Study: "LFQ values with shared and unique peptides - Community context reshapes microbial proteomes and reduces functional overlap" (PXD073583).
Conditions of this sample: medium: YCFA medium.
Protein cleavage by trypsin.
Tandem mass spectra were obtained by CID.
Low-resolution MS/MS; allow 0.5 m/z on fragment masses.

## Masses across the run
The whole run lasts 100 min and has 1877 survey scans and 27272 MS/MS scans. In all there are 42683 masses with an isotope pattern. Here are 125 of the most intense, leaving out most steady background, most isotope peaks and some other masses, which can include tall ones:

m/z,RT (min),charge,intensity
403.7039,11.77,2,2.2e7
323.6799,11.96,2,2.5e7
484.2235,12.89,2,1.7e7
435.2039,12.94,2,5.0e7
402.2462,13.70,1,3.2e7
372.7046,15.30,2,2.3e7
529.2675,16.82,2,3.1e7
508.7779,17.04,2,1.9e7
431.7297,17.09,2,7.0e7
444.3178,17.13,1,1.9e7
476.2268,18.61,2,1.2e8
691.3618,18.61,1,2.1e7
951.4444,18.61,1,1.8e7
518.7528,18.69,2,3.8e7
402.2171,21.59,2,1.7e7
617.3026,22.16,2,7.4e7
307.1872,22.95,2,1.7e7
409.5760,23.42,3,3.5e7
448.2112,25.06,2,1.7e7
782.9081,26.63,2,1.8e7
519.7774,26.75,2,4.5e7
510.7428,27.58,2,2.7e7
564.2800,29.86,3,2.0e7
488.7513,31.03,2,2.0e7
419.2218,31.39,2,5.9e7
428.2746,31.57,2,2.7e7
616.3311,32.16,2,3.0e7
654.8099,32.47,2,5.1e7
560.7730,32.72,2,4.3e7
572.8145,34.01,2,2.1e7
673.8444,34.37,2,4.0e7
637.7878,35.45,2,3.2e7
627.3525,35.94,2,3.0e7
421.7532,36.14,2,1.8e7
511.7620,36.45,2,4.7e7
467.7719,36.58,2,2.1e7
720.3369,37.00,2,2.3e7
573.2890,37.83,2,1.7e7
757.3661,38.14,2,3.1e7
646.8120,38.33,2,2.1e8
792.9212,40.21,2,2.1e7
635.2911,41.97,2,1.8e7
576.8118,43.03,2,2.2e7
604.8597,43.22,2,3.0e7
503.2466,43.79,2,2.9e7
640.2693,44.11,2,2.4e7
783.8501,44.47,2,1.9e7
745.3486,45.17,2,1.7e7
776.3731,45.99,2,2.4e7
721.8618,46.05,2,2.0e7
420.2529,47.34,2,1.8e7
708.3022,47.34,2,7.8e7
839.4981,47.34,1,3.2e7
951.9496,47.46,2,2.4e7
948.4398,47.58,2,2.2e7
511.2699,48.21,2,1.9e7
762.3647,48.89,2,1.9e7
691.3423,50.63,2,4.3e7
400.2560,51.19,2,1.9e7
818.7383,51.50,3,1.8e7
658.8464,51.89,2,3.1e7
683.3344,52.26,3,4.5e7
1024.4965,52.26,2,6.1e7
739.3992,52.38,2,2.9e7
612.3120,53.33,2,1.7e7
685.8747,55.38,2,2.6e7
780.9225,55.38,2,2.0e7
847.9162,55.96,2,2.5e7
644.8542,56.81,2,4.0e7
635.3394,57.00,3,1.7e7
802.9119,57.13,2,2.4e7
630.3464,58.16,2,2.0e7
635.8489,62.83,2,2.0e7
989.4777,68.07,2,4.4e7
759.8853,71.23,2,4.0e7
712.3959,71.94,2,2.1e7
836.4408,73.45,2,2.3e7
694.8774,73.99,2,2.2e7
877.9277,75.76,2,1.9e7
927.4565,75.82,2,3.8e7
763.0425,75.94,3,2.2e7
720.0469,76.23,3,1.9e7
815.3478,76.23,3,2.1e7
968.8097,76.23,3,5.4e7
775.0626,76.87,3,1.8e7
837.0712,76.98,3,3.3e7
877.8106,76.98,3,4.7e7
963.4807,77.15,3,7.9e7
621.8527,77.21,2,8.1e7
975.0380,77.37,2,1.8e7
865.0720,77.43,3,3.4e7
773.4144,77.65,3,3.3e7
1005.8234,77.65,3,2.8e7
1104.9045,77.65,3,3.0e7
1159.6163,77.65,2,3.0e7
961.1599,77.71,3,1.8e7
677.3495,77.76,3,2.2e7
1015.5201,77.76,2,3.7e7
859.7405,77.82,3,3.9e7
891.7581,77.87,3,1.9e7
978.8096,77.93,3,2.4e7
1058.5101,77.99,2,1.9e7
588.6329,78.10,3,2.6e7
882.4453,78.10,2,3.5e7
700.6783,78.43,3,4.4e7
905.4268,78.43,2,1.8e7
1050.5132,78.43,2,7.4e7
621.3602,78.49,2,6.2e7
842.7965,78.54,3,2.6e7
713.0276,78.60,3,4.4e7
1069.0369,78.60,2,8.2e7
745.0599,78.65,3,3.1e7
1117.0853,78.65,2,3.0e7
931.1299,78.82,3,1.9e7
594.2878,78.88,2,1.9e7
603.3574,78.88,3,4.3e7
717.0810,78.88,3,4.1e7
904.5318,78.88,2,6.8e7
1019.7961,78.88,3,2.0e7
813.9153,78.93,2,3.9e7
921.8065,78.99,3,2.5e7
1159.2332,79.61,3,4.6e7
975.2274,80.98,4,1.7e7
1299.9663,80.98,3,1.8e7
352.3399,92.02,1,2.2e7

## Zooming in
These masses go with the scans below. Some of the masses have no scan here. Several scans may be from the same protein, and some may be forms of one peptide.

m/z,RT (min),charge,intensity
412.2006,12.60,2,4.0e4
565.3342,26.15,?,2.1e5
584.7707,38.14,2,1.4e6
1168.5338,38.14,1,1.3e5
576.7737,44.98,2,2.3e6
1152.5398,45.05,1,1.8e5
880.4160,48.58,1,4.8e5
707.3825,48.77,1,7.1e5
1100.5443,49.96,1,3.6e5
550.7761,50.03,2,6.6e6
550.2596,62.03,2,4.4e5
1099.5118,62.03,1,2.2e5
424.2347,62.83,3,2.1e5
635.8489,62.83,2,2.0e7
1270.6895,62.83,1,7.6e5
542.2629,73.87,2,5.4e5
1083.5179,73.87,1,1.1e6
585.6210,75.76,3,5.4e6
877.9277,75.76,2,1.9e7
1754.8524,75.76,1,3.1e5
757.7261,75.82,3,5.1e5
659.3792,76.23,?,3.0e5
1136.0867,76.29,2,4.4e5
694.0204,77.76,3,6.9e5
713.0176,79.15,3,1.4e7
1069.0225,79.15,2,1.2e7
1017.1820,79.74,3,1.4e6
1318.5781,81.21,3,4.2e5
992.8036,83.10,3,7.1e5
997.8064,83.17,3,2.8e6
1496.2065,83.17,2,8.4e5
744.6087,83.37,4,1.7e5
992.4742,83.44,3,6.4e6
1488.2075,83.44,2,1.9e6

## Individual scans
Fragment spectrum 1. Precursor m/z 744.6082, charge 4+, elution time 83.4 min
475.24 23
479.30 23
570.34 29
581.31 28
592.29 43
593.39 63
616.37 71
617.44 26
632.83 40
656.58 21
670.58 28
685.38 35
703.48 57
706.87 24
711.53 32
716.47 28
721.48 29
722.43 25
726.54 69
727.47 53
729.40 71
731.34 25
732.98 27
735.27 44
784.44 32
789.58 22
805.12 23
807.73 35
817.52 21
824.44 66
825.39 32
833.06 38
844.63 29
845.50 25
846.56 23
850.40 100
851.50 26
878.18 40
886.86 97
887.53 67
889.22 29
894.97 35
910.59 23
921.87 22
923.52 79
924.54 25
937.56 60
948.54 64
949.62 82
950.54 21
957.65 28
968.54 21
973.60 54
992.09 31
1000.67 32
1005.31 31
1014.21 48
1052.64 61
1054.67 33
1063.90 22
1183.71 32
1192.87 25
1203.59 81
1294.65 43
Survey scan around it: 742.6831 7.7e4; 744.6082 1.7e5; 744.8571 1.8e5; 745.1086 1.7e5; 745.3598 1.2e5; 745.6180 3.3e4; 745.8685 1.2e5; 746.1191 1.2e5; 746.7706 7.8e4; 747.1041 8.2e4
Marked peaks:
y4	479.30
y5	592.29
y6	721.48
y7	850.40
y8	949.62
b5	616.37
b6	729.40
b8	973.60
b10	1203.59
b16 2+	921.87
b17 2+	957.65
b18 2+	1014.21
b19 2+	1063.90
b21 2+	1192.87
b19-H2O 2+	1054.67
b21-H2O 2+	1183.71
a4	475.24
b5 isotope	617.44
y7 isotope	851.50
y8 isotope	950.54
Peptide matches:
1. MEELILDETEPQDALDALVEEINAQF [high]
From: Multiple sugar transport system substrate-binding protein (SAMN02745229_01938, A0A1M5Z3V3, Butyrivibrio fibrisolvens)

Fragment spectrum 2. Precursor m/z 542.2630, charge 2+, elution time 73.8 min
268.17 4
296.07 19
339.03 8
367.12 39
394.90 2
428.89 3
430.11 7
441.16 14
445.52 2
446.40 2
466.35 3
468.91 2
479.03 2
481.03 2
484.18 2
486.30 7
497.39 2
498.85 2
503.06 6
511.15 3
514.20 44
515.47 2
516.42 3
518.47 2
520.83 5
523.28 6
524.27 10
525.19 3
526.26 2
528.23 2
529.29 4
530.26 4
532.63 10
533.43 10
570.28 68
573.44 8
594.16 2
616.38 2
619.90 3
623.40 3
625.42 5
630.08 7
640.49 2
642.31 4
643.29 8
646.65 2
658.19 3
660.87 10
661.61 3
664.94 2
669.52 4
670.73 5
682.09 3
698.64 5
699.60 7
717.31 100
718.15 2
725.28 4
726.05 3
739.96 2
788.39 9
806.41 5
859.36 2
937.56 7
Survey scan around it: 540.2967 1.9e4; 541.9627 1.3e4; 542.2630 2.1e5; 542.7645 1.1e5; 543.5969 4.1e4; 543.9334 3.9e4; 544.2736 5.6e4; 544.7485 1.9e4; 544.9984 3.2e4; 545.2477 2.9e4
Marked peaks:
y3	441.16
y4	570.28
y5	717.31
y6	788.39
y7	859.36
b3	296.07
b4	367.12
b5	514.20
b6	643.29
b7	806.41
a3	268.17
a5	486.30
p-H2O 2+	533.43
y5 isotope	718.15
Peptide matches:
1. [-17.0265]-QLAAFEYMK [very high]
From: Multiple sugar transport system substrate-binding protein (SAMN02745229_01938, A0A1M5Z3V3, Butyrivibrio fibrisolvens)

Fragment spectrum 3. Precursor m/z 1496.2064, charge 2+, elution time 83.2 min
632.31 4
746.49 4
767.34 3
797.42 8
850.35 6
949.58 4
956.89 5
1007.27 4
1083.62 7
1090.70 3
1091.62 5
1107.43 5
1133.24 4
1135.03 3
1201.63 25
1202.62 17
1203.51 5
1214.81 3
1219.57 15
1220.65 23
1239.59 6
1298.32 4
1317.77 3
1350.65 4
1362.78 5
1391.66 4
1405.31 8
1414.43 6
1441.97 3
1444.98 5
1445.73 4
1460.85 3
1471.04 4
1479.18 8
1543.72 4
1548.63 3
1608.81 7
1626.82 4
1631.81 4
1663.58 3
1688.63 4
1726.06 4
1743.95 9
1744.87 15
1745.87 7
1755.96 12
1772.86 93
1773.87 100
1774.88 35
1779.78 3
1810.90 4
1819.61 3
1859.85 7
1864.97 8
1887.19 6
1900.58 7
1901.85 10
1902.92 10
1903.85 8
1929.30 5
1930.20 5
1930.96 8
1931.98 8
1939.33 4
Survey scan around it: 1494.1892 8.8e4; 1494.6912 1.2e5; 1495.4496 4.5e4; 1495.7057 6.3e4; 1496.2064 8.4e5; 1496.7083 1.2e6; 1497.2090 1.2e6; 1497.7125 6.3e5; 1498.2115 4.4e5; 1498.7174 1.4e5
Relative to scan 1, the neutral mass is about 15.99 Da heavier. Shared peaks include scan 1's y7 and y8. Shifted by that mass: scan 1's b5 to 632.31, b10 to 1219.57.
Marked peaks:
y7	850.35
y8	949.58
y16	1772.86
y17	1901.85
b5	632.31
b9	1090.70
b10	1219.57
b15	1743.95
y16-NH3	1755.96
b10-H2O	1201.63
b10-H2O isotope	1202.62
y16 isotope	1773.87
y17 isotope	1902.92
Peptide matches:
1. M[+15.9949]EELILDETEPQDALDALVEEINAQF [high]
From: Multiple sugar transport system substrate-binding protein (SAMN02745229_01938, A0A1M5Z3V3, Butyrivibrio fibrisolvens)

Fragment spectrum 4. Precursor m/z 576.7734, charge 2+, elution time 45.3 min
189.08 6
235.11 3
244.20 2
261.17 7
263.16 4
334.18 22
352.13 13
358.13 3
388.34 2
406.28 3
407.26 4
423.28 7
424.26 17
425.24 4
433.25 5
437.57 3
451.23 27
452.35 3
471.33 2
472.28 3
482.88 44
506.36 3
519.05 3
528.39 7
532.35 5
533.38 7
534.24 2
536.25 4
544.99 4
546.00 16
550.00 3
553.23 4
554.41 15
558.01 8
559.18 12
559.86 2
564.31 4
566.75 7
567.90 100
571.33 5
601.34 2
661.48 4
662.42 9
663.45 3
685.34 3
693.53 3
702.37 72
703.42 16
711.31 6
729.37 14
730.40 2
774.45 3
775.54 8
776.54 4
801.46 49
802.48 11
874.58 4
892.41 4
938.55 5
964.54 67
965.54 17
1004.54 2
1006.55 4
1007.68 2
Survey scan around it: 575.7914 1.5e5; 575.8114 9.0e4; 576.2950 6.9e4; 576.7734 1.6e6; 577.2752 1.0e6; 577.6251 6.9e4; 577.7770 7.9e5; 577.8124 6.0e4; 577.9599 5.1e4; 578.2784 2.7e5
Marked peaks:
y2	261.17
y3	424.26
y4	571.33
y5	702.37
y6	801.46
y7	964.54
y7 2+	482.88
b2	189.08
b3	352.13
b4	451.23
b6	729.37
b7	892.41
b8	1006.55
y2-NH3	244.20
y3-H2O	406.28
y3-NH3	407.26
y5-NH3	685.34
b3-H2O	334.18
b4-H2O	433.25
b5-H2O	564.31
b6-H2O	711.31
a4	423.28
p-H2O 2+	567.90
y3 isotope	425.24
b4 isotope	452.35
y5 isotope	703.42
b6 isotope	730.40
y6 isotope	802.48
y7 isotope	965.54
b8 isotope	1007.68
Peptide matches:
1. STYVMFYNK [very high]
From: Multiple sugar transport system substrate-binding protein (SAMN02745229_01938, A0A1M5Z3V3, Butyrivibrio fibrisolvens)

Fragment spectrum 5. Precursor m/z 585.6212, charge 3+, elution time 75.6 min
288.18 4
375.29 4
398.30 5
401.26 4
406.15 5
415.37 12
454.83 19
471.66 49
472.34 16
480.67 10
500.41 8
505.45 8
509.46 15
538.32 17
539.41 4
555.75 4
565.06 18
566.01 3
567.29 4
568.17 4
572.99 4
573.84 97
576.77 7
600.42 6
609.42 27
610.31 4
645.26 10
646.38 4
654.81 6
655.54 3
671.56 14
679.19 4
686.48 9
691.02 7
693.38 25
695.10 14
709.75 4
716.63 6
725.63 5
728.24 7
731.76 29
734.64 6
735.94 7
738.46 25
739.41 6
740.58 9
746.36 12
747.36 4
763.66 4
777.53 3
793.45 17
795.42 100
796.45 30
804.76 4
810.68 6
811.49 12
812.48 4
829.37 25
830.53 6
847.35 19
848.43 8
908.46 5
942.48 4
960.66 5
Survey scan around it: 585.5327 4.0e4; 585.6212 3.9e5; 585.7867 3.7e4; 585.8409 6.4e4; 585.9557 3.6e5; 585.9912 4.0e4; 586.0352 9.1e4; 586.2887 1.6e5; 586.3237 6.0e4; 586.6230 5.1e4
Marked peaks:
y3	375.29
y4	538.32
y6	738.46
y7	795.42
y7 2+	398.30
y8	908.46
y8 2+	454.83
y9 2+	505.45
b2	288.18
b5	645.26
b6	746.36
b7	847.35
b8	960.66
b8 2+	480.67
b9 2+	509.46
b10 2+	573.84
b13 2+	740.58
b7-H2O	829.37
b7-H2O 2+	415.37
b8-H2O 2+	471.66
b10-H2O 2+	565.06
y5 or b11 2+	609.42
y4 isotope	539.41
b5 isotope	646.38
y6 isotope	739.41
b6 isotope	747.36
y7 isotope	796.45
b7-H2O isotope	830.53
b7 isotope	848.43
Peptide matches:
1. TWEDLTTIGEAYVEK [very high]
From: Multiple sugar transport system substrate-binding protein (SAMN02745229_01938, A0A1M5Z3V3, Butyrivibrio fibrisolvens)

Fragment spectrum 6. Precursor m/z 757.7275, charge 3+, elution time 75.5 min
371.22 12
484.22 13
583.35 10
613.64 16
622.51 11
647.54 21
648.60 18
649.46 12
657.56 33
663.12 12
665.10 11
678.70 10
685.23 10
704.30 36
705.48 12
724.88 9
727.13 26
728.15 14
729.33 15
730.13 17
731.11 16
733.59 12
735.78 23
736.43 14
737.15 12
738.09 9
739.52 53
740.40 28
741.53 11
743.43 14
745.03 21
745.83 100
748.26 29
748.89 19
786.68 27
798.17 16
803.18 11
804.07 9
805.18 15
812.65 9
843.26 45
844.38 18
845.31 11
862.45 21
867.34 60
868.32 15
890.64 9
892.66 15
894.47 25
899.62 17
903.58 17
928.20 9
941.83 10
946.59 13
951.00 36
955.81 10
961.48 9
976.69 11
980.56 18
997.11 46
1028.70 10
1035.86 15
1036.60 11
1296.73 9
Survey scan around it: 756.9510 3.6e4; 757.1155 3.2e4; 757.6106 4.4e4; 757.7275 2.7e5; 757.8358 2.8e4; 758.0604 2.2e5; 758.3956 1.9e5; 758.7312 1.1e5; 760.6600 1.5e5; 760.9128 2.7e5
Marked peaks:
y3	371.22
y4	484.22
y5	647.54
y6	704.30
y8	862.45
y18 2+	955.81
b7	736.43
b11 2+	613.64
b12	1296.73
b17 2+	894.47
b18 2+	951.00
y19-H2O 2+	997.11
Peptide matches:
1. FLTSAESTTTWAIGTGYLPVR [very high]
From: Multiple sugar transport system substrate-binding protein (SAMN02745229_01938, A0A1M5Z3V3, Butyrivibrio fibrisolvens)

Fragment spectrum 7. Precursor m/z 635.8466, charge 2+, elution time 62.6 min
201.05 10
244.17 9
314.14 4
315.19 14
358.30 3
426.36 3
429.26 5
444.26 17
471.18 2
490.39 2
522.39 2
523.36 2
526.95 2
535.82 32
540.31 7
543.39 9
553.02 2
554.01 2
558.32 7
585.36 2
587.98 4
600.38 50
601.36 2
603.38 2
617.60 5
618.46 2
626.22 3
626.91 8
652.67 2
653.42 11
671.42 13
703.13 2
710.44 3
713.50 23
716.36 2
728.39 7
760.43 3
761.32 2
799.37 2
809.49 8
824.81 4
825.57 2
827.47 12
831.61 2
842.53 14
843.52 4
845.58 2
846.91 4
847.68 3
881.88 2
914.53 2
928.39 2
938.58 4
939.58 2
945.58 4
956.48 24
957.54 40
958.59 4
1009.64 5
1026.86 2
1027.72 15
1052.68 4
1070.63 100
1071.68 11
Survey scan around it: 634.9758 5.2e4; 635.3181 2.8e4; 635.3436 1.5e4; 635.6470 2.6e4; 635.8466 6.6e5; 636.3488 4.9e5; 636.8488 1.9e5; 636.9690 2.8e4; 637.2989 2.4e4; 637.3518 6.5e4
Marked peaks:
y2	244.17
y3	315.19
y4	444.26
y5	543.39
y6	600.38
y7	713.50
y8	842.53
y9	957.54
y10	1070.63
y10 2+	535.82
y11 2+	585.36
b2	201.05
b3	314.14
b4	429.26
b5	558.32
b6	671.42
b7	728.39
b8	827.47
b9	956.48
b10	1027.72
y4-H2O	426.36
y10-H2O	1052.68
b5-H2O	540.31
b6-H2O	653.42
b7-H2O	710.44
b8-H2O	809.49
b9-H2O	938.58
b10-H2O	1009.64
p-H2O 2+	626.91
y6 isotope	601.36
y8 isotope	843.52
y9 isotope	958.59
y10 isotope	1071.68
Peptide matches:
1. TVLDELGVEAPK [very high]
From: Multiple sugar transport system substrate-binding protein (SAMN02745229_01938, A0A1M5Z3V3, Butyrivibrio fibrisolvens)

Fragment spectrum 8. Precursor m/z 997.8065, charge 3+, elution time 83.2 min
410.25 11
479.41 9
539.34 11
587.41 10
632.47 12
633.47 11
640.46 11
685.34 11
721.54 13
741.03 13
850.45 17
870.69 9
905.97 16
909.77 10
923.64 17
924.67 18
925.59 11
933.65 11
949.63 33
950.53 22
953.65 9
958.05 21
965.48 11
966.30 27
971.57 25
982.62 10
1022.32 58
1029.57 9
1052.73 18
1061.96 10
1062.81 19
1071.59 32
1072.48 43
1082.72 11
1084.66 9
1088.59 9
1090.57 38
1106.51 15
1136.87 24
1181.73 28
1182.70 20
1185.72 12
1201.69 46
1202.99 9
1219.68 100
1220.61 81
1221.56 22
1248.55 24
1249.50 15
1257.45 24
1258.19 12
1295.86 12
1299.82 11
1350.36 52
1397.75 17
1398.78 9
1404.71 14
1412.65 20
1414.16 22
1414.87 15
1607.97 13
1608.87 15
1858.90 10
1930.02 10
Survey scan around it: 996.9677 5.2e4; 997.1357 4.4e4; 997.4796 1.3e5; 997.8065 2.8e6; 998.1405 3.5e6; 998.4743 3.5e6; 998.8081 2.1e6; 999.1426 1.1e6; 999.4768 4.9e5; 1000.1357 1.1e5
The same neutral mass as scan 3, in a different charge state and at about the same time. Shared peaks include that scan's b5, b9, b10, y7 and y8.
Marked peaks:
y4	479.41
y6	721.54
y7	850.45
y8	949.63
b5	632.47
b9	1090.57
b10	1219.68
b16	1858.90
b17	1930.02
b17 2+	965.48
b18 2+	1022.32
b19 2+	1071.59
b22 2+	1257.45
y13-H2O	1414.87
b8-H2O	971.57
b10-H2O	1201.69
b19-H2O 2+ or y9	1062.81
y8 isotope	950.53
b10 isotope	1220.61
Peptide matches:
1. M[+15.9949]EELILDETEPQDALDALVEEINAQF [high]
From: Multiple sugar transport system substrate-binding protein (SAMN02745229_01938, A0A1M5Z3V3, Butyrivibrio fibrisolvens)

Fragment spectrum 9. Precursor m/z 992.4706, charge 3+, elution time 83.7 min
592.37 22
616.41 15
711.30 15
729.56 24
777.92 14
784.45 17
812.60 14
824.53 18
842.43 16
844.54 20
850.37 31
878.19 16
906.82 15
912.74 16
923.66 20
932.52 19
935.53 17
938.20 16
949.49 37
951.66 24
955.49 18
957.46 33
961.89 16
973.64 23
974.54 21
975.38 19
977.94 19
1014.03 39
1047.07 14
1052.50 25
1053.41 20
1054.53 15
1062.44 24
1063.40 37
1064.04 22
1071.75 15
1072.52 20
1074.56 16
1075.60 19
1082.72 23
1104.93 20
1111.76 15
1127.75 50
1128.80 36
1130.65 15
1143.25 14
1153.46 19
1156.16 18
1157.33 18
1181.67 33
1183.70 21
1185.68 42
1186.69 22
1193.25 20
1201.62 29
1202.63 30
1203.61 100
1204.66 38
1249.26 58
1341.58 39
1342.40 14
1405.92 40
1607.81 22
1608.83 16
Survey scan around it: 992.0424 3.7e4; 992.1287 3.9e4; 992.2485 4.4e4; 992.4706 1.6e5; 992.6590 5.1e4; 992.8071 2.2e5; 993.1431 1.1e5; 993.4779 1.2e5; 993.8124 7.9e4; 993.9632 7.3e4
Same neutral mass as scan 1, in a different charge state and at about the same time. The peaks in common include that scan's b6, b8, b10, b17 2+, b18 2+, y5, y7 and y8.
Marked peaks:
y5	592.37
y7	850.37
y8	949.49
y9	1062.44
b5	616.41
b6	729.56
b7	844.54
b8	973.64
b9	1074.56
b10	1203.61
b17 2+	957.46
b18 2+	1014.03
b19 2+	1063.40
b22 2+	1249.26
b24 2+	1341.58
b25 2+	1405.92
y8-NH3	932.52
b8-H2O	955.49
b10-H2O	1185.68
b21-H2O 2+	1183.70
b10-H2O isotope	1186.69
b10 isotope	1204.66
Peptide matches:
1. MEELILDETEPQDALDALVEEINAQF [high]
From: Multiple sugar transport system substrate-binding protein (SAMN02745229_01938, A0A1M5Z3V3, Butyrivibrio fibrisolvens)

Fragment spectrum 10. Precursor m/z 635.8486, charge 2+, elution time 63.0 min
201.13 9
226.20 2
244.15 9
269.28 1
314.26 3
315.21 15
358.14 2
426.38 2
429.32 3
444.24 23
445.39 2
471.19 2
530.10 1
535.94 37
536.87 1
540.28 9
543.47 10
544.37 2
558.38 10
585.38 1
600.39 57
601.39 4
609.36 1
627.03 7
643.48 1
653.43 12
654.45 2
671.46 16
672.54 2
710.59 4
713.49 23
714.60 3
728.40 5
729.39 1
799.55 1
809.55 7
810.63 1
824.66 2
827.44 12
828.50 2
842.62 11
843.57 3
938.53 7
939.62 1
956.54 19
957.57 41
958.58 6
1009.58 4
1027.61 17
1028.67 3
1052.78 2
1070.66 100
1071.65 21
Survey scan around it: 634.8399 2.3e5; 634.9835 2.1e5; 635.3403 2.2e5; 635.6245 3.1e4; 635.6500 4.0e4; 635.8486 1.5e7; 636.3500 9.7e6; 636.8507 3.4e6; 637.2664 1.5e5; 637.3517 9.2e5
The same precursor as scan 7 and at about the same time. Recurring here: scan 7's y4, y5, y6, y7, y8, y9, y10 and y10 2+.
Marked peaks:
y2	244.15
y3	315.21
y4	444.24
y5	543.47
y6	600.39
y7	713.49
y8	842.62
y9	957.57
y10	1070.66
y10 2+	535.94
b2	201.13
b3	314.26
b4	429.32
b5	558.38
b6	671.46
b7	728.40
b8	827.44
b9	956.54
b10	1027.61
b5-H2O	540.28
b6-H2O	653.43
b8-H2O	809.55
b9-H2O	938.53
b10-H2O	1009.58
p-H2O 2+	627.03
y4 isotope	445.39
y5 isotope	544.37
y6 isotope	601.39
b6-H2O isotope	654.45
b6 isotope	672.54
y7 isotope	714.60
b7 isotope	729.39
b8-H2O isotope	810.63
b8 isotope	828.50
y8 isotope	843.57
y9 isotope	958.58
b10 isotope	1028.67
y10 isotope	1071.65
Peptide matches:
1. TVLDELGVEAPK [very high]
From: Multiple sugar transport system substrate-binding protein (SAMN02745229_01938, A0A1M5Z3V3, Butyrivibrio fibrisolvens)

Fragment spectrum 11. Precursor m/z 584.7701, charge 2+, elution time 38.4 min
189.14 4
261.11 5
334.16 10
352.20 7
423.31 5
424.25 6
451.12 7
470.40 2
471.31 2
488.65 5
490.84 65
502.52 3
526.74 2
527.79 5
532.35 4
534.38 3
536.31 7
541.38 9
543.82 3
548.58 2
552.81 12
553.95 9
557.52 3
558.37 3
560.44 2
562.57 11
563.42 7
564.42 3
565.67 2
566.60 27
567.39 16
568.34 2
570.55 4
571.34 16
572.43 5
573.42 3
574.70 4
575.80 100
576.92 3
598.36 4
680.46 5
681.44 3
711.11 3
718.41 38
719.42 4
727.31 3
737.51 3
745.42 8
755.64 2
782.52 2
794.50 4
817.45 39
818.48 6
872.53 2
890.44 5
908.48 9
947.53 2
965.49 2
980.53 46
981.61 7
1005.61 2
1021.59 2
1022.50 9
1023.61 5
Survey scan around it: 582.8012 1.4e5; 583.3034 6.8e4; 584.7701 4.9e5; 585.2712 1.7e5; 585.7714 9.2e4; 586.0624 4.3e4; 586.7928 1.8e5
Against scan 4, this peptide measures about 15.99 Da heavier. The peaks in common include scan 4's b2, b3, y2, y3 and y4. Moved by the same mass: scan 4's b6 to 745.42, b7 to 908.48, b8 to 1022.50, y5 to 718.41, y6 to 817.45.
Marked peaks:
y2	261.11
y3	424.25
y4	571.34
y5	718.41
y6	817.45
y7	980.53
y7 2+	490.84
y8 2+	541.38
b2	189.14
b3	352.20
b5	598.36
b6	745.42
b7	908.48
b8	1022.50
b3-H2O	334.16
b6-H2O	727.31
b7-H2O	890.44
a4	423.31
p-H2O 2+	575.80
y4 isotope	572.43
y5 isotope	719.42
y6 isotope	818.48
y7 isotope	981.61
b8 isotope	1023.61
Peptide matches:
1. STYVM[+15.9949]FYNK [very high]
From: Multiple sugar transport system substrate-binding protein (SAMN02745229_01938, A0A1M5Z3V3, Butyrivibrio fibrisolvens)

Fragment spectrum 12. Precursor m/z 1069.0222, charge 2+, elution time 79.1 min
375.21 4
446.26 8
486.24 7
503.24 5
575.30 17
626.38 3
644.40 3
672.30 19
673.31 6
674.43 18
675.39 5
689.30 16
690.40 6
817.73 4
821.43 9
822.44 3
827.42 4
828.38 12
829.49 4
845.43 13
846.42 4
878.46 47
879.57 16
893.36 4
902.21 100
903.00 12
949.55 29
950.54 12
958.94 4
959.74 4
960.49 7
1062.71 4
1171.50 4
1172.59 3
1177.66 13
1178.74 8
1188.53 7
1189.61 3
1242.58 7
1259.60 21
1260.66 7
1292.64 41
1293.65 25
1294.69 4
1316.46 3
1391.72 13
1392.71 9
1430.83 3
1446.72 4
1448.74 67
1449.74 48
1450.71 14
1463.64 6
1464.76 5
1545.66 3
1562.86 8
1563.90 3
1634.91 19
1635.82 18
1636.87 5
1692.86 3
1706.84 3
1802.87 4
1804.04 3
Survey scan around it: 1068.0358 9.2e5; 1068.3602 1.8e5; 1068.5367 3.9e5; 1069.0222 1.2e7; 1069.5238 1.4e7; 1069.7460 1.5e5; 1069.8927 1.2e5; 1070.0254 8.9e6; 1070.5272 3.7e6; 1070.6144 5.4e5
Marked peaks:
y3	375.21
y4	446.26
y5	575.30
y6	674.43
y7	821.43
y8	878.46
y9	949.55
y10	1062.71
y11	1177.66
y12	1292.64
y13	1391.72
y14	1448.74
y15	1634.91
y17	1802.87
y17 2+	902.21
y18 2+	958.94
b5	503.24
b6	689.30
b8	845.43
b9	960.49
b11	1188.53
b12	1259.60
b13	1316.46
b14	1463.64
b15	1562.86
y14-H2O	1430.83
b5-NH3	486.24
b6-NH3	672.30
b8-H2O	827.42
b8-NH3	828.38
b11-NH3	1171.50
b12-NH3	1242.58
b14-NH3	1446.72
b15-NH3	1545.66
b6-NH3 isotope	673.31
y6 isotope	675.39
b6 isotope	690.40
y7 isotope	822.44
b8-NH3 isotope	829.49
b8 isotope	846.42
y8 isotope	879.57
y9 isotope	950.54
b11-NH3 isotope	1172.59
y11 isotope	1178.74
b11 isotope	1189.61
b12 isotope	1260.66
y12 isotope	1293.65
y13 isotope	1392.71
y14 isotope	1449.74
b14 isotope	1464.76
b15 isotope	1563.90
y15 isotope	1635.82
y17 isotope	1804.04
Peptide matches:
1. YGNPAWGVDDLAGFVEASLR [very high]
From: Multiple sugar transport system substrate-binding protein (SAMN02745229_01938, A0A1M5Z3V3, Butyrivibrio fibrisolvens)

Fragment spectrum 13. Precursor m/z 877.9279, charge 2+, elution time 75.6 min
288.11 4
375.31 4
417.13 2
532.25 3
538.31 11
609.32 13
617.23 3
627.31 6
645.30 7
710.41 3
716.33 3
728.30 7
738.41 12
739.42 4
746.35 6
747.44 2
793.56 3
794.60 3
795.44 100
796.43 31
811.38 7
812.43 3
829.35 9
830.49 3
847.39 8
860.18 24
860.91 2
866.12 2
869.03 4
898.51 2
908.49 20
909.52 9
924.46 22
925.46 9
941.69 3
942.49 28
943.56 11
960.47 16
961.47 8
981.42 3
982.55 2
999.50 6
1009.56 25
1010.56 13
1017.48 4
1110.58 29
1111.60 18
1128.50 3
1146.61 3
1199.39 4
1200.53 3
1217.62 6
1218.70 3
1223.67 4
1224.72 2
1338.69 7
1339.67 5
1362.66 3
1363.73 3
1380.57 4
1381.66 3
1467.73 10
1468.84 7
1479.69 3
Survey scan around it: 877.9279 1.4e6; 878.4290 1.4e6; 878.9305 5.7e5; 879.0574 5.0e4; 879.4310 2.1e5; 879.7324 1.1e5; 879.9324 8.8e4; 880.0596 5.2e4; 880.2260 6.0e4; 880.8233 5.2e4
The same neutral mass as scan 5, in a different charge state and at about the same time. The peaks in common include scan 5's b6, b7, b8, y3, y4, y6, y7 and y8.
Marked peaks:
y3	375.31
y4	538.31
y5	609.32
y6	738.41
y7	795.44
y8	908.49
y9	1009.56
y10	1110.58
y11	1223.67
y12	1338.69
y13	1467.73
b2	288.11
b3	417.13
b4	532.25
b5	645.30
b6	746.35
b7	847.39
b8	960.47
b9	1017.48
b10	1146.61
b11	1217.62
b12	1380.57
b13	1479.69
b5-H2O	627.31
b6-H2O	728.30
b7-H2O	829.35
b8-H2O	942.49
b9-H2O	999.50
b10-H2O	1128.50
b12-H2O	1362.66
a5	617.23
p-H2O 2+	869.03
y6 isotope	739.42
b6 isotope	747.44
y7 isotope	796.43
b7-H2O isotope	830.49
y8 isotope	909.52
b8-H2O isotope	943.56
b8 isotope	961.47
y9 isotope	1010.56
y10 isotope	1111.60
b11 isotope	1218.70
y11 isotope	1224.72
y12 isotope	1339.67
b12-H2O isotope	1363.73
b12 isotope	1381.66
y13 isotope	1468.84
Peptide matches:
1. TWEDLTTIGEAYVEK [very high]
From: Multiple sugar transport system substrate-binding protein (SAMN02745229_01938, A0A1M5Z3V3, Butyrivibrio fibrisolvens)

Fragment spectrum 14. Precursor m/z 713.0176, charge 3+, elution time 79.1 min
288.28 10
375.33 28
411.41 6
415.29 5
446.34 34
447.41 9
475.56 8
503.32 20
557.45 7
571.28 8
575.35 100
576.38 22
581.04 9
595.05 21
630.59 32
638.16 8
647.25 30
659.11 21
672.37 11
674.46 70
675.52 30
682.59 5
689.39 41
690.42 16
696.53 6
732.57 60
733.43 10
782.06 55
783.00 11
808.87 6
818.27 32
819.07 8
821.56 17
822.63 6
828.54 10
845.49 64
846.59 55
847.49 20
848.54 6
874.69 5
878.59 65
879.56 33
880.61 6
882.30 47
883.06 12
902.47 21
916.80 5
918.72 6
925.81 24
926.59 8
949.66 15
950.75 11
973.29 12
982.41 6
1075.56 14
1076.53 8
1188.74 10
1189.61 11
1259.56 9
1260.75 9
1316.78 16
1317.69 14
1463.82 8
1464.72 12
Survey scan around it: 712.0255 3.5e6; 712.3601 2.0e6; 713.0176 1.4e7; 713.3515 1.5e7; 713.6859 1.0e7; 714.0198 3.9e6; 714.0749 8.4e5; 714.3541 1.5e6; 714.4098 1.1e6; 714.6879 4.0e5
Same neutral mass as scan 12, at another charge and at about the same time. Recurring here: that scan's b14, y3, y4, y5, y6, y7, y8 and y9.
Marked peaks:
y2	288.28
y3	375.33
y4	446.34
y5	575.35
y6	674.46
y7	821.56
y7 2+	411.41
y8	878.59
y9	949.66
y9 2+	475.56
y12 2+	647.25
y13 2+	696.53
y15 2+	818.27
b5	503.32
b6	689.39
b8	845.49
b10	1075.56
b11	1188.74
b11 2+	595.05
b12	1259.56
b12 2+	630.59
b13	1316.78
b13 2+	659.11
b14	1463.82
b14 2+	732.57
b15 2+	782.06
b17 2+	882.30
b18 2+	925.81
y5-H2O	557.45
b4-NH3	415.29
b6-NH3	672.37
b8-NH3	828.54
b19-H2O 2+	973.29
y4 isotope	447.41
y5 isotope	576.38
y6 isotope	675.52
b6 isotope	690.42
y7 isotope	822.63
y8 isotope	879.56
y9 isotope	950.75
b10 isotope	1076.53
b12 isotope	1260.75
b13 isotope	1317.69
Peptide matches:
1. YGNPAWGVDDLAGFVEASLR [very high]
From: Multiple sugar transport system substrate-binding protein (SAMN02745229_01938, A0A1M5Z3V3, Butyrivibrio fibrisolvens)

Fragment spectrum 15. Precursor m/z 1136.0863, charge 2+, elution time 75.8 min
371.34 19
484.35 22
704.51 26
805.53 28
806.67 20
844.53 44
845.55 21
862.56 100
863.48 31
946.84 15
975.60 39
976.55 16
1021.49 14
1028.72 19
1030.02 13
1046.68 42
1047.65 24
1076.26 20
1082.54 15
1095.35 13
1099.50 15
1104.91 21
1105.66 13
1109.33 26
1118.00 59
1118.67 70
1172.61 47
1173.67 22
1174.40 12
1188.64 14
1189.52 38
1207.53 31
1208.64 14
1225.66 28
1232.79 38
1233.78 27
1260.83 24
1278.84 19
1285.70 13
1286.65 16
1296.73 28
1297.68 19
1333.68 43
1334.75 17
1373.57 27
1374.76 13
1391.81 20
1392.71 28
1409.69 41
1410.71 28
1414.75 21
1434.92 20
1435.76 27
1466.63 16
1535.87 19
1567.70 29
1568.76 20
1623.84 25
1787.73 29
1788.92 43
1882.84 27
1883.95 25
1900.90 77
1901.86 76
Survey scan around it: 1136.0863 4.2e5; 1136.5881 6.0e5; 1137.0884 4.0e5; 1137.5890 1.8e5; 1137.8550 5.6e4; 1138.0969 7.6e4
The same neutral mass as scan 6, in a different charge state and at about the same time. The peaks in common include that scan's b12, y3, y4, y6 and y8.
Marked peaks:
y3	371.34
y4	484.35
y6	704.51
y7	805.53
y8	862.56
y9	975.60
y10	1046.68
y11	1232.79
y12	1333.68
y13	1434.92
y14	1535.87
b11	1225.66
b12	1296.73
b13	1409.69
b14	1466.63
b15	1567.70
b17	1787.73
b18	1900.90
y8-H2O	844.53
y10-H2O	1028.72
b10-H2O	1021.49
b11-H2O	1207.53
b13-H2O	1391.81
b18-H2O	1882.84
y8 isotope	863.48
y9 isotope	976.55
y10 isotope	1047.65
b11-H2O isotope	1208.64
y11 isotope	1233.78
b12 isotope	1297.68
y12 isotope	1334.75
b13 isotope	1410.71
b15 isotope	1568.76
b18-H2O isotope	1883.95
b18 isotope	1901.86
Peptide matches:
1. FLTSAESTTTWAIGTGYLPVR [very high]
From: Multiple sugar transport system substrate-binding protein (SAMN02745229_01938, A0A1M5Z3V3, Butyrivibrio fibrisolvens)

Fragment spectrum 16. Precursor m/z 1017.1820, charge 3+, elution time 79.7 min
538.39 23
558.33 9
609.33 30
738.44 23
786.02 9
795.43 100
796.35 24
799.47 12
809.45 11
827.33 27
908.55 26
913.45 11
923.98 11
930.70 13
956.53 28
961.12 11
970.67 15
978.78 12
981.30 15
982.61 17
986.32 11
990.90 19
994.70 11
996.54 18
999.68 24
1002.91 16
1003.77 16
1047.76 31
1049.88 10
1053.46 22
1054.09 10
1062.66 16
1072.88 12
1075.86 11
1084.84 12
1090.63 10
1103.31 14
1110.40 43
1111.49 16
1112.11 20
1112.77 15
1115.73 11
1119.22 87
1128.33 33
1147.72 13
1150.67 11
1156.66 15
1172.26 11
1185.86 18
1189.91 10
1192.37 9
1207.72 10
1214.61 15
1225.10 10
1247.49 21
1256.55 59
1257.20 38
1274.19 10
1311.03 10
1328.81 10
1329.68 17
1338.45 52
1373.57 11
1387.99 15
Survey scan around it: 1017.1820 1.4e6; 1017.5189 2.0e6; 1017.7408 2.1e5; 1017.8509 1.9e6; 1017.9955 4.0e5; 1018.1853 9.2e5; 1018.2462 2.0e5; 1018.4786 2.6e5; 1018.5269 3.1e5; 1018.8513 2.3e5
Relative to scan 5, this peptide measures about 1294.68 Da heavier. Recurring here: scan 5's y4, y6, y7 and y8. Moved by the same mass, divided by the ion's charge: scan 5's b8 2+ to 1128.33 (b20 2+ here), b9 2+ to 1156.66 (b21 2+ here), b13 2+ to 1387.99 (b25 2+ here).
Marked peaks:
y4	538.39
y5	609.33
y6	738.44
y7	795.43
y8	908.55
y18 2+	1047.76
y19 2+	1112.11
b5	558.33
b9	956.53
b17 2+	970.67
b20 2+	1128.33
b21 2+	1156.66
b23 2+	1256.55
b24 2+	1338.45
b25 2+	1387.99
b8-H2O	809.45
b20-H2O 2+	1119.22
b21-H2O 2+	1147.72
a8	799.47
y7 isotope	796.35
Peptide matches:
1. TVLDELGVEAPK[+43.0058]TWEDLTTIGEAYVEK [moderate]
From: Multiple sugar transport system substrate-binding protein (SAMN02745229_01938, A0A1M5Z3V3, Butyrivibrio fibrisolvens), if the peptide is right

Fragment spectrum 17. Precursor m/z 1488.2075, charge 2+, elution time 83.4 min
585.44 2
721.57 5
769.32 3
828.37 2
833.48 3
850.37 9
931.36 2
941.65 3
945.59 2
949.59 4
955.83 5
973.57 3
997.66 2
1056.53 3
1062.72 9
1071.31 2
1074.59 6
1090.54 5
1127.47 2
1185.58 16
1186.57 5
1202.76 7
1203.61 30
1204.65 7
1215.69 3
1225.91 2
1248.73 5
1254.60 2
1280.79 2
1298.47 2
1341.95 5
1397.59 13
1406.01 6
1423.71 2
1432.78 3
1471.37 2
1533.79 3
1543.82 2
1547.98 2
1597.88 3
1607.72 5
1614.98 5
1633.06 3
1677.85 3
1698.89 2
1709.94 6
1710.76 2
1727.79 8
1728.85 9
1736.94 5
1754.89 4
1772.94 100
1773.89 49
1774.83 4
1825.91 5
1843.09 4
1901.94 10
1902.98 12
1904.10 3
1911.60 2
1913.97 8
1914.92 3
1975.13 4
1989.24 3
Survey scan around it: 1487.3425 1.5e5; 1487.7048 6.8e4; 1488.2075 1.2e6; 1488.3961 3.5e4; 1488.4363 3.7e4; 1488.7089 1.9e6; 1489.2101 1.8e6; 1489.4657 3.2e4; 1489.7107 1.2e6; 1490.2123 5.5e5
The same neutral mass as scan 1, at another charge and at about the same time. Recurring here: scan 1's b8, b10, y6, y7 and y8.
Marked peaks:
y6	721.57
y7	850.37
y8	949.59
y9	1062.72
y11	1248.73
y13	1432.78
y14	1547.98
y16	1772.94
y17	1901.94
b8	973.57
b9	1074.59
b10	1203.61
b13	1543.82
b14	1614.98
b15	1727.79
b16	1843.09
b17	1913.97
y7-NH3	833.48
y16-H2O	1754.89
b9-H2O	1056.53
b10-H2O	1185.58
b14-NH3	1597.88
b15-H2O	1709.94
b16-NH3	1825.91
a8	945.59
b10-H2O isotope	1186.57
b10 isotope	1204.65
b15 isotope	1728.85
y16 isotope	1773.89
y17 isotope	1902.98
b17 isotope	1914.92
Peptide matches:
1. MEELILDETEPQDALDALVEEINAQF [high]
From: Multiple sugar transport system substrate-binding protein (SAMN02745229_01938, A0A1M5Z3V3, Butyrivibrio fibrisolvens)

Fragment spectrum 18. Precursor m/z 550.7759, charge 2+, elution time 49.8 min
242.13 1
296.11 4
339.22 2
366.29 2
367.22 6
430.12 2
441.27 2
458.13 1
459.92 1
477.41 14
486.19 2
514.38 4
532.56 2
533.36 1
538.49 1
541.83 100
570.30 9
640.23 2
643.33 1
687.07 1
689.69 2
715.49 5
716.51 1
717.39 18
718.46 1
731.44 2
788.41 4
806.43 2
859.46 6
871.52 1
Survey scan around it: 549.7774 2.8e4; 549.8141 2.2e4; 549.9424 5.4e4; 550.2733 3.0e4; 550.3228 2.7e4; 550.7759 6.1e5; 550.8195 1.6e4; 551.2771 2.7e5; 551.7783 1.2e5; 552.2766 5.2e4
Against scan 2, this peptide measures about 17.03 Da heavier. Recurring here: that scan's y3, y4, y5, y6 and y7.
Marked peaks:
y3	441.27
y4	570.30
y5	717.39
y6	788.41
y7	859.46
y7 2+	430.12
b3-NH3	296.11
b4-H2O	366.29
b4-NH3	367.22
b5-NH3	514.38
p-H2O 2+	541.83
y5 isotope	718.46
Peptide matches:
1. QLAAFEYMK [very high]
From: Multiple sugar transport system substrate-binding protein (SAMN02745229_01938, A0A1M5Z3V3, Butyrivibrio fibrisolvens)

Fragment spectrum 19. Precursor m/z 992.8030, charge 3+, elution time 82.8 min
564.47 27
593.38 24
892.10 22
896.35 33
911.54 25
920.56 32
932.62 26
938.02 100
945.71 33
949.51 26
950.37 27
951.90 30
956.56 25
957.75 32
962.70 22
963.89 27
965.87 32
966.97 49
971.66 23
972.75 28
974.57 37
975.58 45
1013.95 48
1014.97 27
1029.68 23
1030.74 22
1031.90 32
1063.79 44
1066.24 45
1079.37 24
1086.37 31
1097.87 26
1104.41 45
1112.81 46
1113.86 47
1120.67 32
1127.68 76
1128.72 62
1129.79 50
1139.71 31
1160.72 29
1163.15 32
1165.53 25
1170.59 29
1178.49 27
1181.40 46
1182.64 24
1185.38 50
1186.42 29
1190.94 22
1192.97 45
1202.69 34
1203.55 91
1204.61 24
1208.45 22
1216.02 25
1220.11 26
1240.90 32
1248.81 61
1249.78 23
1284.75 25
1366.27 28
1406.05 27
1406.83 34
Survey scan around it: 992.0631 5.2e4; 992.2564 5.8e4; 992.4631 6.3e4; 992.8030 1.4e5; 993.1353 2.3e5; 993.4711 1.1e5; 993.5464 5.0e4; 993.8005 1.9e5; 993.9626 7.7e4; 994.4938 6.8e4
Marked peaks:
y5	593.38
y8	950.37
b10	1203.55
b17 2+	957.75
b18 2+	1013.95
b19 2+	1063.79
b21 2+	1192.97
b25 2+	1406.05
b10 isotope	1204.61
Peptide matches:
1. MEELILDETEPQDALDALVEEIN[+0.9840]AQF [very low]
2. MEELILDETEPQDALDALVEEINAQ[+0.9840]F [very low]
3. MEELILDETEPQ[+0.9840]DALDALVEEINAQF [very low]
Positional isomers that this scan does not fully resolve.
From: Multiple sugar transport system substrate-binding protein (SAMN02745229_01938, A0A1M5Z3V3, Butyrivibrio fibrisolvens), if the peptide is right

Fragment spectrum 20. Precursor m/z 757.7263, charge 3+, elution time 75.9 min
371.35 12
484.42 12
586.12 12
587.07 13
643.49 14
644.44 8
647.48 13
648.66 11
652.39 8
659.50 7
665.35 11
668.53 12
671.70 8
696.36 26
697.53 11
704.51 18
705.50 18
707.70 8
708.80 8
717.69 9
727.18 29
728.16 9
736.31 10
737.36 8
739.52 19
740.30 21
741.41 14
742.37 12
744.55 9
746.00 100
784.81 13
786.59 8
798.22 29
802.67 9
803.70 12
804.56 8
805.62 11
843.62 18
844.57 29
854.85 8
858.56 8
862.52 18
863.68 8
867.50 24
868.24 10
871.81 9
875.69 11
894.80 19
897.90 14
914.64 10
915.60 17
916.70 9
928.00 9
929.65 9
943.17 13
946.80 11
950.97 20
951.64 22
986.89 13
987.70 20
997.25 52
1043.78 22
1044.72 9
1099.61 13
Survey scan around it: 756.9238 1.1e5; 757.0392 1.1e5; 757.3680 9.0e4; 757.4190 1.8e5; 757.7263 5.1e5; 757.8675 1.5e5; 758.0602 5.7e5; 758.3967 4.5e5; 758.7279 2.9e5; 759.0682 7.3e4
The same neutral mass as scan 15, at another charge and at about the same time. The peaks in common include that scan's y3, y4, y6, y7 and y8.
Marked peaks:
y3	371.35
y4	484.42
y5	647.48
y6	704.51
y7	805.62
y8	862.52
b7	736.31
b13 2+	705.50
b18 2+	950.97
y19-H2O 2+	997.25
y8 isotope	863.68
Peptide matches:
1. FLTSAESTTTWAIGTGYLPVR [high]
From: Multiple sugar transport system substrate-binding protein (SAMN02745229_01938, A0A1M5Z3V3, Butyrivibrio fibrisolvens)

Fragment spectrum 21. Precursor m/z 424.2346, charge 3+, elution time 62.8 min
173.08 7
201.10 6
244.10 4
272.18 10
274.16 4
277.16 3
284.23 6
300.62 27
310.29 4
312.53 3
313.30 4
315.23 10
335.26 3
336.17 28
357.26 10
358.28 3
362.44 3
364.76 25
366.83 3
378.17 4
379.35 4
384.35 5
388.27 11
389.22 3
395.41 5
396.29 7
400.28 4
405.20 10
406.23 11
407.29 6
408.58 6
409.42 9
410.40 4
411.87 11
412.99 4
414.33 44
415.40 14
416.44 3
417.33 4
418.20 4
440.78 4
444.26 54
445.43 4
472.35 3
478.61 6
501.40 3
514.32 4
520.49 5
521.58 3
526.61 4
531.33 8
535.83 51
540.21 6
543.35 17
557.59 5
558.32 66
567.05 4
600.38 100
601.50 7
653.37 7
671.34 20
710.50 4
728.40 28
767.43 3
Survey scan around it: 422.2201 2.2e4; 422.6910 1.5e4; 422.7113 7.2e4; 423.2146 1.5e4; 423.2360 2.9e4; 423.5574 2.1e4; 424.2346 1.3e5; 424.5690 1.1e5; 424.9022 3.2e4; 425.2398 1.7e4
Same neutral mass as scan 10, at another charge and at about the same time. The peaks in common include scan 10's b6, b7, y2, y3, y4, y5, y6 and y10 2+.
Marked peaks:
y2	244.10
y3	315.23
y4	444.26
y5	543.35
y5 2+	272.18
y6	600.38
y6 2+	300.62
y7 2+	357.26
y10 2+	535.83
b2	201.10
b5	558.32
b6	671.34
b6 2+	336.17
b7	728.40
b7 2+	364.76
b8 2+	414.33
b10 2+	514.32
b6-H2O	653.37
b8-H2O 2+	405.20
y4 isotope	445.43
y6 isotope	601.50
Peptide matches:
1. TVLDELGVEAPK [very high]
From: Multiple sugar transport system substrate-binding protein (SAMN02745229_01938, A0A1M5Z3V3, Butyrivibrio fibrisolvens)

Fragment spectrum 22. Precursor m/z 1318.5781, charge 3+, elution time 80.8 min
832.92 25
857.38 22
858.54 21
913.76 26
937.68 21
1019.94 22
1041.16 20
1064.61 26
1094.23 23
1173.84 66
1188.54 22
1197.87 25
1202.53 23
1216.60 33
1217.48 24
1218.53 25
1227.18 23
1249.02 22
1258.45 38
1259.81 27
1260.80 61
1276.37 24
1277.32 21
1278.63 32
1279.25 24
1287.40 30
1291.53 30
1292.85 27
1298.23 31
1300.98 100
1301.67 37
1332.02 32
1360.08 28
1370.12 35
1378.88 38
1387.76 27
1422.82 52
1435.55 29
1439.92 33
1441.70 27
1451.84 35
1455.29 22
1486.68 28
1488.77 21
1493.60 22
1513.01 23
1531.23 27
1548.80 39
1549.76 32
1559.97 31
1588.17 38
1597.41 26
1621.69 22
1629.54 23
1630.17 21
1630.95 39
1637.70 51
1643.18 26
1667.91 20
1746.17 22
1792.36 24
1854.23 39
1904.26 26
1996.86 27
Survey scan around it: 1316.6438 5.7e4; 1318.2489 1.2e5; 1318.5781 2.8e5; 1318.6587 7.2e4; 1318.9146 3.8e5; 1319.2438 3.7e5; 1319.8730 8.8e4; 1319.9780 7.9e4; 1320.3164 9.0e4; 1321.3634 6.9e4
Marked peaks:
y12	1493.60
y24 2+	1387.76
y26 2+	1451.84
y29 2+	1588.17
y30 2+	1637.70
b30 2+	1630.17
b34 2+	1854.23
Peptide matches:
1. QNGESYVDGTGALFDTDGGLETMTYIMDLYNN[+0.9840]GYAR picked at isotope +1 [low]
2. QNGESYVDGTGALFDTDGGLETMTYIMDLYN[+0.9840]NGYAR picked at isotope +1 [very low]
From: Multiple sugar transport system substrate-binding protein (SAMN02745229_01938, A0A1M5Z3V3, Butyrivibrio fibrisolvens), if the peptide is right

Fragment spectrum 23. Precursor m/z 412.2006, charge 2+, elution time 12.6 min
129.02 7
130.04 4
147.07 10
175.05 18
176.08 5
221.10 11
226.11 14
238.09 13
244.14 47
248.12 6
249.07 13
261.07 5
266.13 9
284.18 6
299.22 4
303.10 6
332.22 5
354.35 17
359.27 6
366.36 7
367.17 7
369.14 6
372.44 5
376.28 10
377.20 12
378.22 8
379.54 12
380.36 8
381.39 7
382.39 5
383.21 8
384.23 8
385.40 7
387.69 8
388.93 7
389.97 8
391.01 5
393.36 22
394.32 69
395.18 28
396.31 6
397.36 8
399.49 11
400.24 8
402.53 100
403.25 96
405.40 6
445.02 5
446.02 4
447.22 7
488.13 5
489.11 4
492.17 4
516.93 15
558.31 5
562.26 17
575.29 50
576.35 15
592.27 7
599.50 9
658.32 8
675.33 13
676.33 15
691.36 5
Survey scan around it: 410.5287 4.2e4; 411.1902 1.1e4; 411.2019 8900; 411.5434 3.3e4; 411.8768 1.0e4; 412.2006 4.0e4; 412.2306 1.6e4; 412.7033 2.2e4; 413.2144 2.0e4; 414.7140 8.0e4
Marked peaks:
y1	147.07
y2	261.07
y3	332.22
y4	447.22
y5	575.29
y6	676.33
b2	249.07
b3	377.20
b4	492.17
y2-NH3	244.14
y5-NH3	558.31
y6-H2O	658.32
a2	221.10
p-H2O 2+	403.25
y5 isotope	576.35
Peptide matches:
1. FTQDANK [very high]
From: Multiple sugar transport system substrate-binding protein (SAMN02745229_01938, A0A1M5Z3V3, Butyrivibrio fibrisolvens)

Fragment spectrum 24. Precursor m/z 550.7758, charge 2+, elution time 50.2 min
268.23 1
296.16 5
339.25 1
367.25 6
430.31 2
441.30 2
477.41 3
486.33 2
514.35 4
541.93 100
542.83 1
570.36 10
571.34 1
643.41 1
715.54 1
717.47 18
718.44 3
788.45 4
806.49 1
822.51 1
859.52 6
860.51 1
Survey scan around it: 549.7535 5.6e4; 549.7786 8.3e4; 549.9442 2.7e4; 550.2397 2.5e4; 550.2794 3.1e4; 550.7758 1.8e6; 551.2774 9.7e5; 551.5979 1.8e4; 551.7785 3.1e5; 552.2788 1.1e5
Same precursor as scan 18 and at about the same time. Shared peaks include scan 18's y3, y4, y5, y6, y7 and y7 2+.
Marked peaks:
y3	441.30
y4	570.36
y5	717.47
y6	788.45
y7	859.52
y7 2+	430.31
b3-NH3	296.16
b4-NH3	367.25
b5-NH3	514.35
b6-NH3	643.41
b7-NH3	806.49
p-H2O 2+	541.93
y4 isotope	571.34
y5 isotope	718.44
y7 isotope	860.51
Peptide matches:
1. QLAAFEYMK [very high]
From: Multiple sugar transport system substrate-binding protein (SAMN02745229_01938, A0A1M5Z3V3, Butyrivibrio fibrisolvens)

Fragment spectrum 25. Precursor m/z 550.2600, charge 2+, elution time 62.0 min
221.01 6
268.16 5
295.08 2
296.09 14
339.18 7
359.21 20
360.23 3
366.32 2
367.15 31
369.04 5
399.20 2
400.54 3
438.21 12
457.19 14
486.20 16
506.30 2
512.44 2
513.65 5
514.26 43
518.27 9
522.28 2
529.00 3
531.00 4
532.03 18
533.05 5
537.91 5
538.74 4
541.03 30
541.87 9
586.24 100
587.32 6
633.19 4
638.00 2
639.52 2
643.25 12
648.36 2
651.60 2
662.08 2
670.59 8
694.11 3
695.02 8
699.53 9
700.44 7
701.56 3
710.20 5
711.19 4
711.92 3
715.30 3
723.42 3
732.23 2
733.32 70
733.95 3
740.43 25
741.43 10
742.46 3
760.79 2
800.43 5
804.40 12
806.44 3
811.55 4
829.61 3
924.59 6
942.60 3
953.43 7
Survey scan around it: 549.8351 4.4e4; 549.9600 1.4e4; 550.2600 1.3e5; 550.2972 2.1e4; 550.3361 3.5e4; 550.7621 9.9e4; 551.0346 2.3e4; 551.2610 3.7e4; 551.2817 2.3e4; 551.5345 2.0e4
Against scan 2, this peptide measures about 15.99 Da heavier. The peaks in common include that scan's b3, b4, b5, b6 and b7. Shifted by that mass: that scan's y3 to 457.19, y4 to 586.24, y5 to 733.32, y6 to 804.40.
Marked peaks:
y3	457.19
y4	586.24
y5	733.32
y6	804.40
y7 2+	438.21
b3	296.09
b4	367.15
b5	514.26
b6	643.25
b7	806.44
b8	953.43
y5-H2O	715.30
a3	268.16
a4	339.18
p-H2O 2+	541.03
y4 isotope	587.32
Peptide matches:
1. [-17.0265]-QLAAFEYM[+15.9949]K [very high]
From: Multiple sugar transport system substrate-binding protein (SAMN02745229_01938, A0A1M5Z3V3, Butyrivibrio fibrisolvens)

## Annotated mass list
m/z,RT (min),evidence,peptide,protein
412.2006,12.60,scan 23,FTQDANK,Multiple sugar transport system substrate-binding protein (A0A1M5Z3V3)
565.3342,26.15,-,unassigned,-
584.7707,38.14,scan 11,STYVM[+15.9949]FYNK,Multiple sugar transport system substrate-binding protein (A0A1M5Z3V3)
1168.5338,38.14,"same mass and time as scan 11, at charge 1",STYVM[+15.9949]FYNK,Multiple sugar transport system substrate-binding protein (A0A1M5Z3V3)
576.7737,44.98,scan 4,STYVMFYNK,Multiple sugar transport system substrate-binding protein (A0A1M5Z3V3)
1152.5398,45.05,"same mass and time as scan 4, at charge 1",STYVMFYNK,Multiple sugar transport system substrate-binding protein (A0A1M5Z3V3)
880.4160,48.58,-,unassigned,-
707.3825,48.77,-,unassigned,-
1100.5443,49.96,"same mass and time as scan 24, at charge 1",QLAAFEYMK,Multiple sugar transport system substrate-binding protein (A0A1M5Z3V3)
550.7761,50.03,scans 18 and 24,QLAAFEYMK,Multiple sugar transport system substrate-binding protein (A0A1M5Z3V3)
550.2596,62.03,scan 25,[-17.0265]-QLAAFEYM[+15.9949]K,Multiple sugar transport system substrate-binding protein (A0A1M5Z3V3)
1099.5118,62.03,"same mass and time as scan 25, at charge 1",[-17.0265]-QLAAFEYM[+15.9949]K,Multiple sugar transport system substrate-binding protein (A0A1M5Z3V3)
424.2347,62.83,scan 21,TVLDELGVEAPK,Multiple sugar transport system substrate-binding protein (A0A1M5Z3V3)
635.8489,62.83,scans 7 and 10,TVLDELGVEAPK,Multiple sugar transport system substrate-binding protein (A0A1M5Z3V3)
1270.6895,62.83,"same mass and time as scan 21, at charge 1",TVLDELGVEAPK,Multiple sugar transport system substrate-binding protein (A0A1M5Z3V3)
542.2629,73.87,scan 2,[-17.0265]-QLAAFEYMK,Multiple sugar transport system substrate-binding protein (A0A1M5Z3V3)
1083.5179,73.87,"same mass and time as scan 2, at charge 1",[-17.0265]-QLAAFEYMK,Multiple sugar transport system substrate-binding protein (A0A1M5Z3V3)
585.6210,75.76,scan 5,TWEDLTTIGEAYVEK,Multiple sugar transport system substrate-binding protein (A0A1M5Z3V3)
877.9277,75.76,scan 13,TWEDLTTIGEAYVEK,Multiple sugar transport system substrate-binding protein (A0A1M5Z3V3)
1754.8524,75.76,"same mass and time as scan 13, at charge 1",TWEDLTTIGEAYVEK,Multiple sugar transport system substrate-binding protein (A0A1M5Z3V3)
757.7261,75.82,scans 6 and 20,FLTSAESTTTWAIGTGYLPVR,Multiple sugar transport system substrate-binding protein (A0A1M5Z3V3)
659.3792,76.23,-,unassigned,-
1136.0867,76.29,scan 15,FLTSAESTTTWAIGTGYLPVR,Multiple sugar transport system substrate-binding protein (A0A1M5Z3V3)
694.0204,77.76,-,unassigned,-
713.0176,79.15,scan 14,YGNPAWGVDDLAGFVEASLR,Multiple sugar transport system substrate-binding protein (A0A1M5Z3V3)
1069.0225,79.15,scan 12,YGNPAWGVDDLAGFVEASLR,Multiple sugar transport system substrate-binding protein (A0A1M5Z3V3)
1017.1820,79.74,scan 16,TVLDELGVEAPK[+43.0058]TWEDLTTIGEAYVEK (uncertain),"Multiple sugar transport system substrate-binding protein (A0A1M5Z3V3), if the peptide is right"
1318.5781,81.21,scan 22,QNGESYVDGTGALFDTDGGLETMTYIMDLYNN[+0.9840]GYAR picked at isotope +1 (only a guess),"Multiple sugar transport system substrate-binding protein (A0A1M5Z3V3), if the peptide is right"
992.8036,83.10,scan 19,MEELILDETEPQDALDALVEEIN[+0.9840]AQF (only a guess),"Multiple sugar transport system substrate-binding protein (A0A1M5Z3V3), if the peptide is right"
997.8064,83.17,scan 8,M[+15.9949]EELILDETEPQDALDALVEEINAQF,Multiple sugar transport system substrate-binding protein (A0A1M5Z3V3)
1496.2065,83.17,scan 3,M[+15.9949]EELILDETEPQDALDALVEEINAQF,Multiple sugar transport system substrate-binding protein (A0A1M5Z3V3)
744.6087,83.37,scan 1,MEELILDETEPQDALDALVEEINAQF,Multiple sugar transport system substrate-binding protein (A0A1M5Z3V3)
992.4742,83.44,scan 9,MEELILDETEPQDALDALVEEINAQF,Multiple sugar transport system substrate-binding protein (A0A1M5Z3V3)
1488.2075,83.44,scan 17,MEELILDETEPQDALDALVEEINAQF,Multiple sugar transport system substrate-binding protein (A0A1M5Z3V3)

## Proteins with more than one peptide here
- Scans 1, 2, 3, 4, 5, 6, 7, 8, 9, 10, 11, 12, 13, 14, 15, 17, 18, 20, 21, 23, 24 and 25: 8 peptides of Multiple sugar transport system substrate-binding protein (SAMN02745229_01938, A0A1M5Z3V3, Butyrivibrio fibrisolvens). These scans cover residues 183-238, 334-370 and 420-445 of its 445 residues. Scans 16, 19 and 22 may belong here too.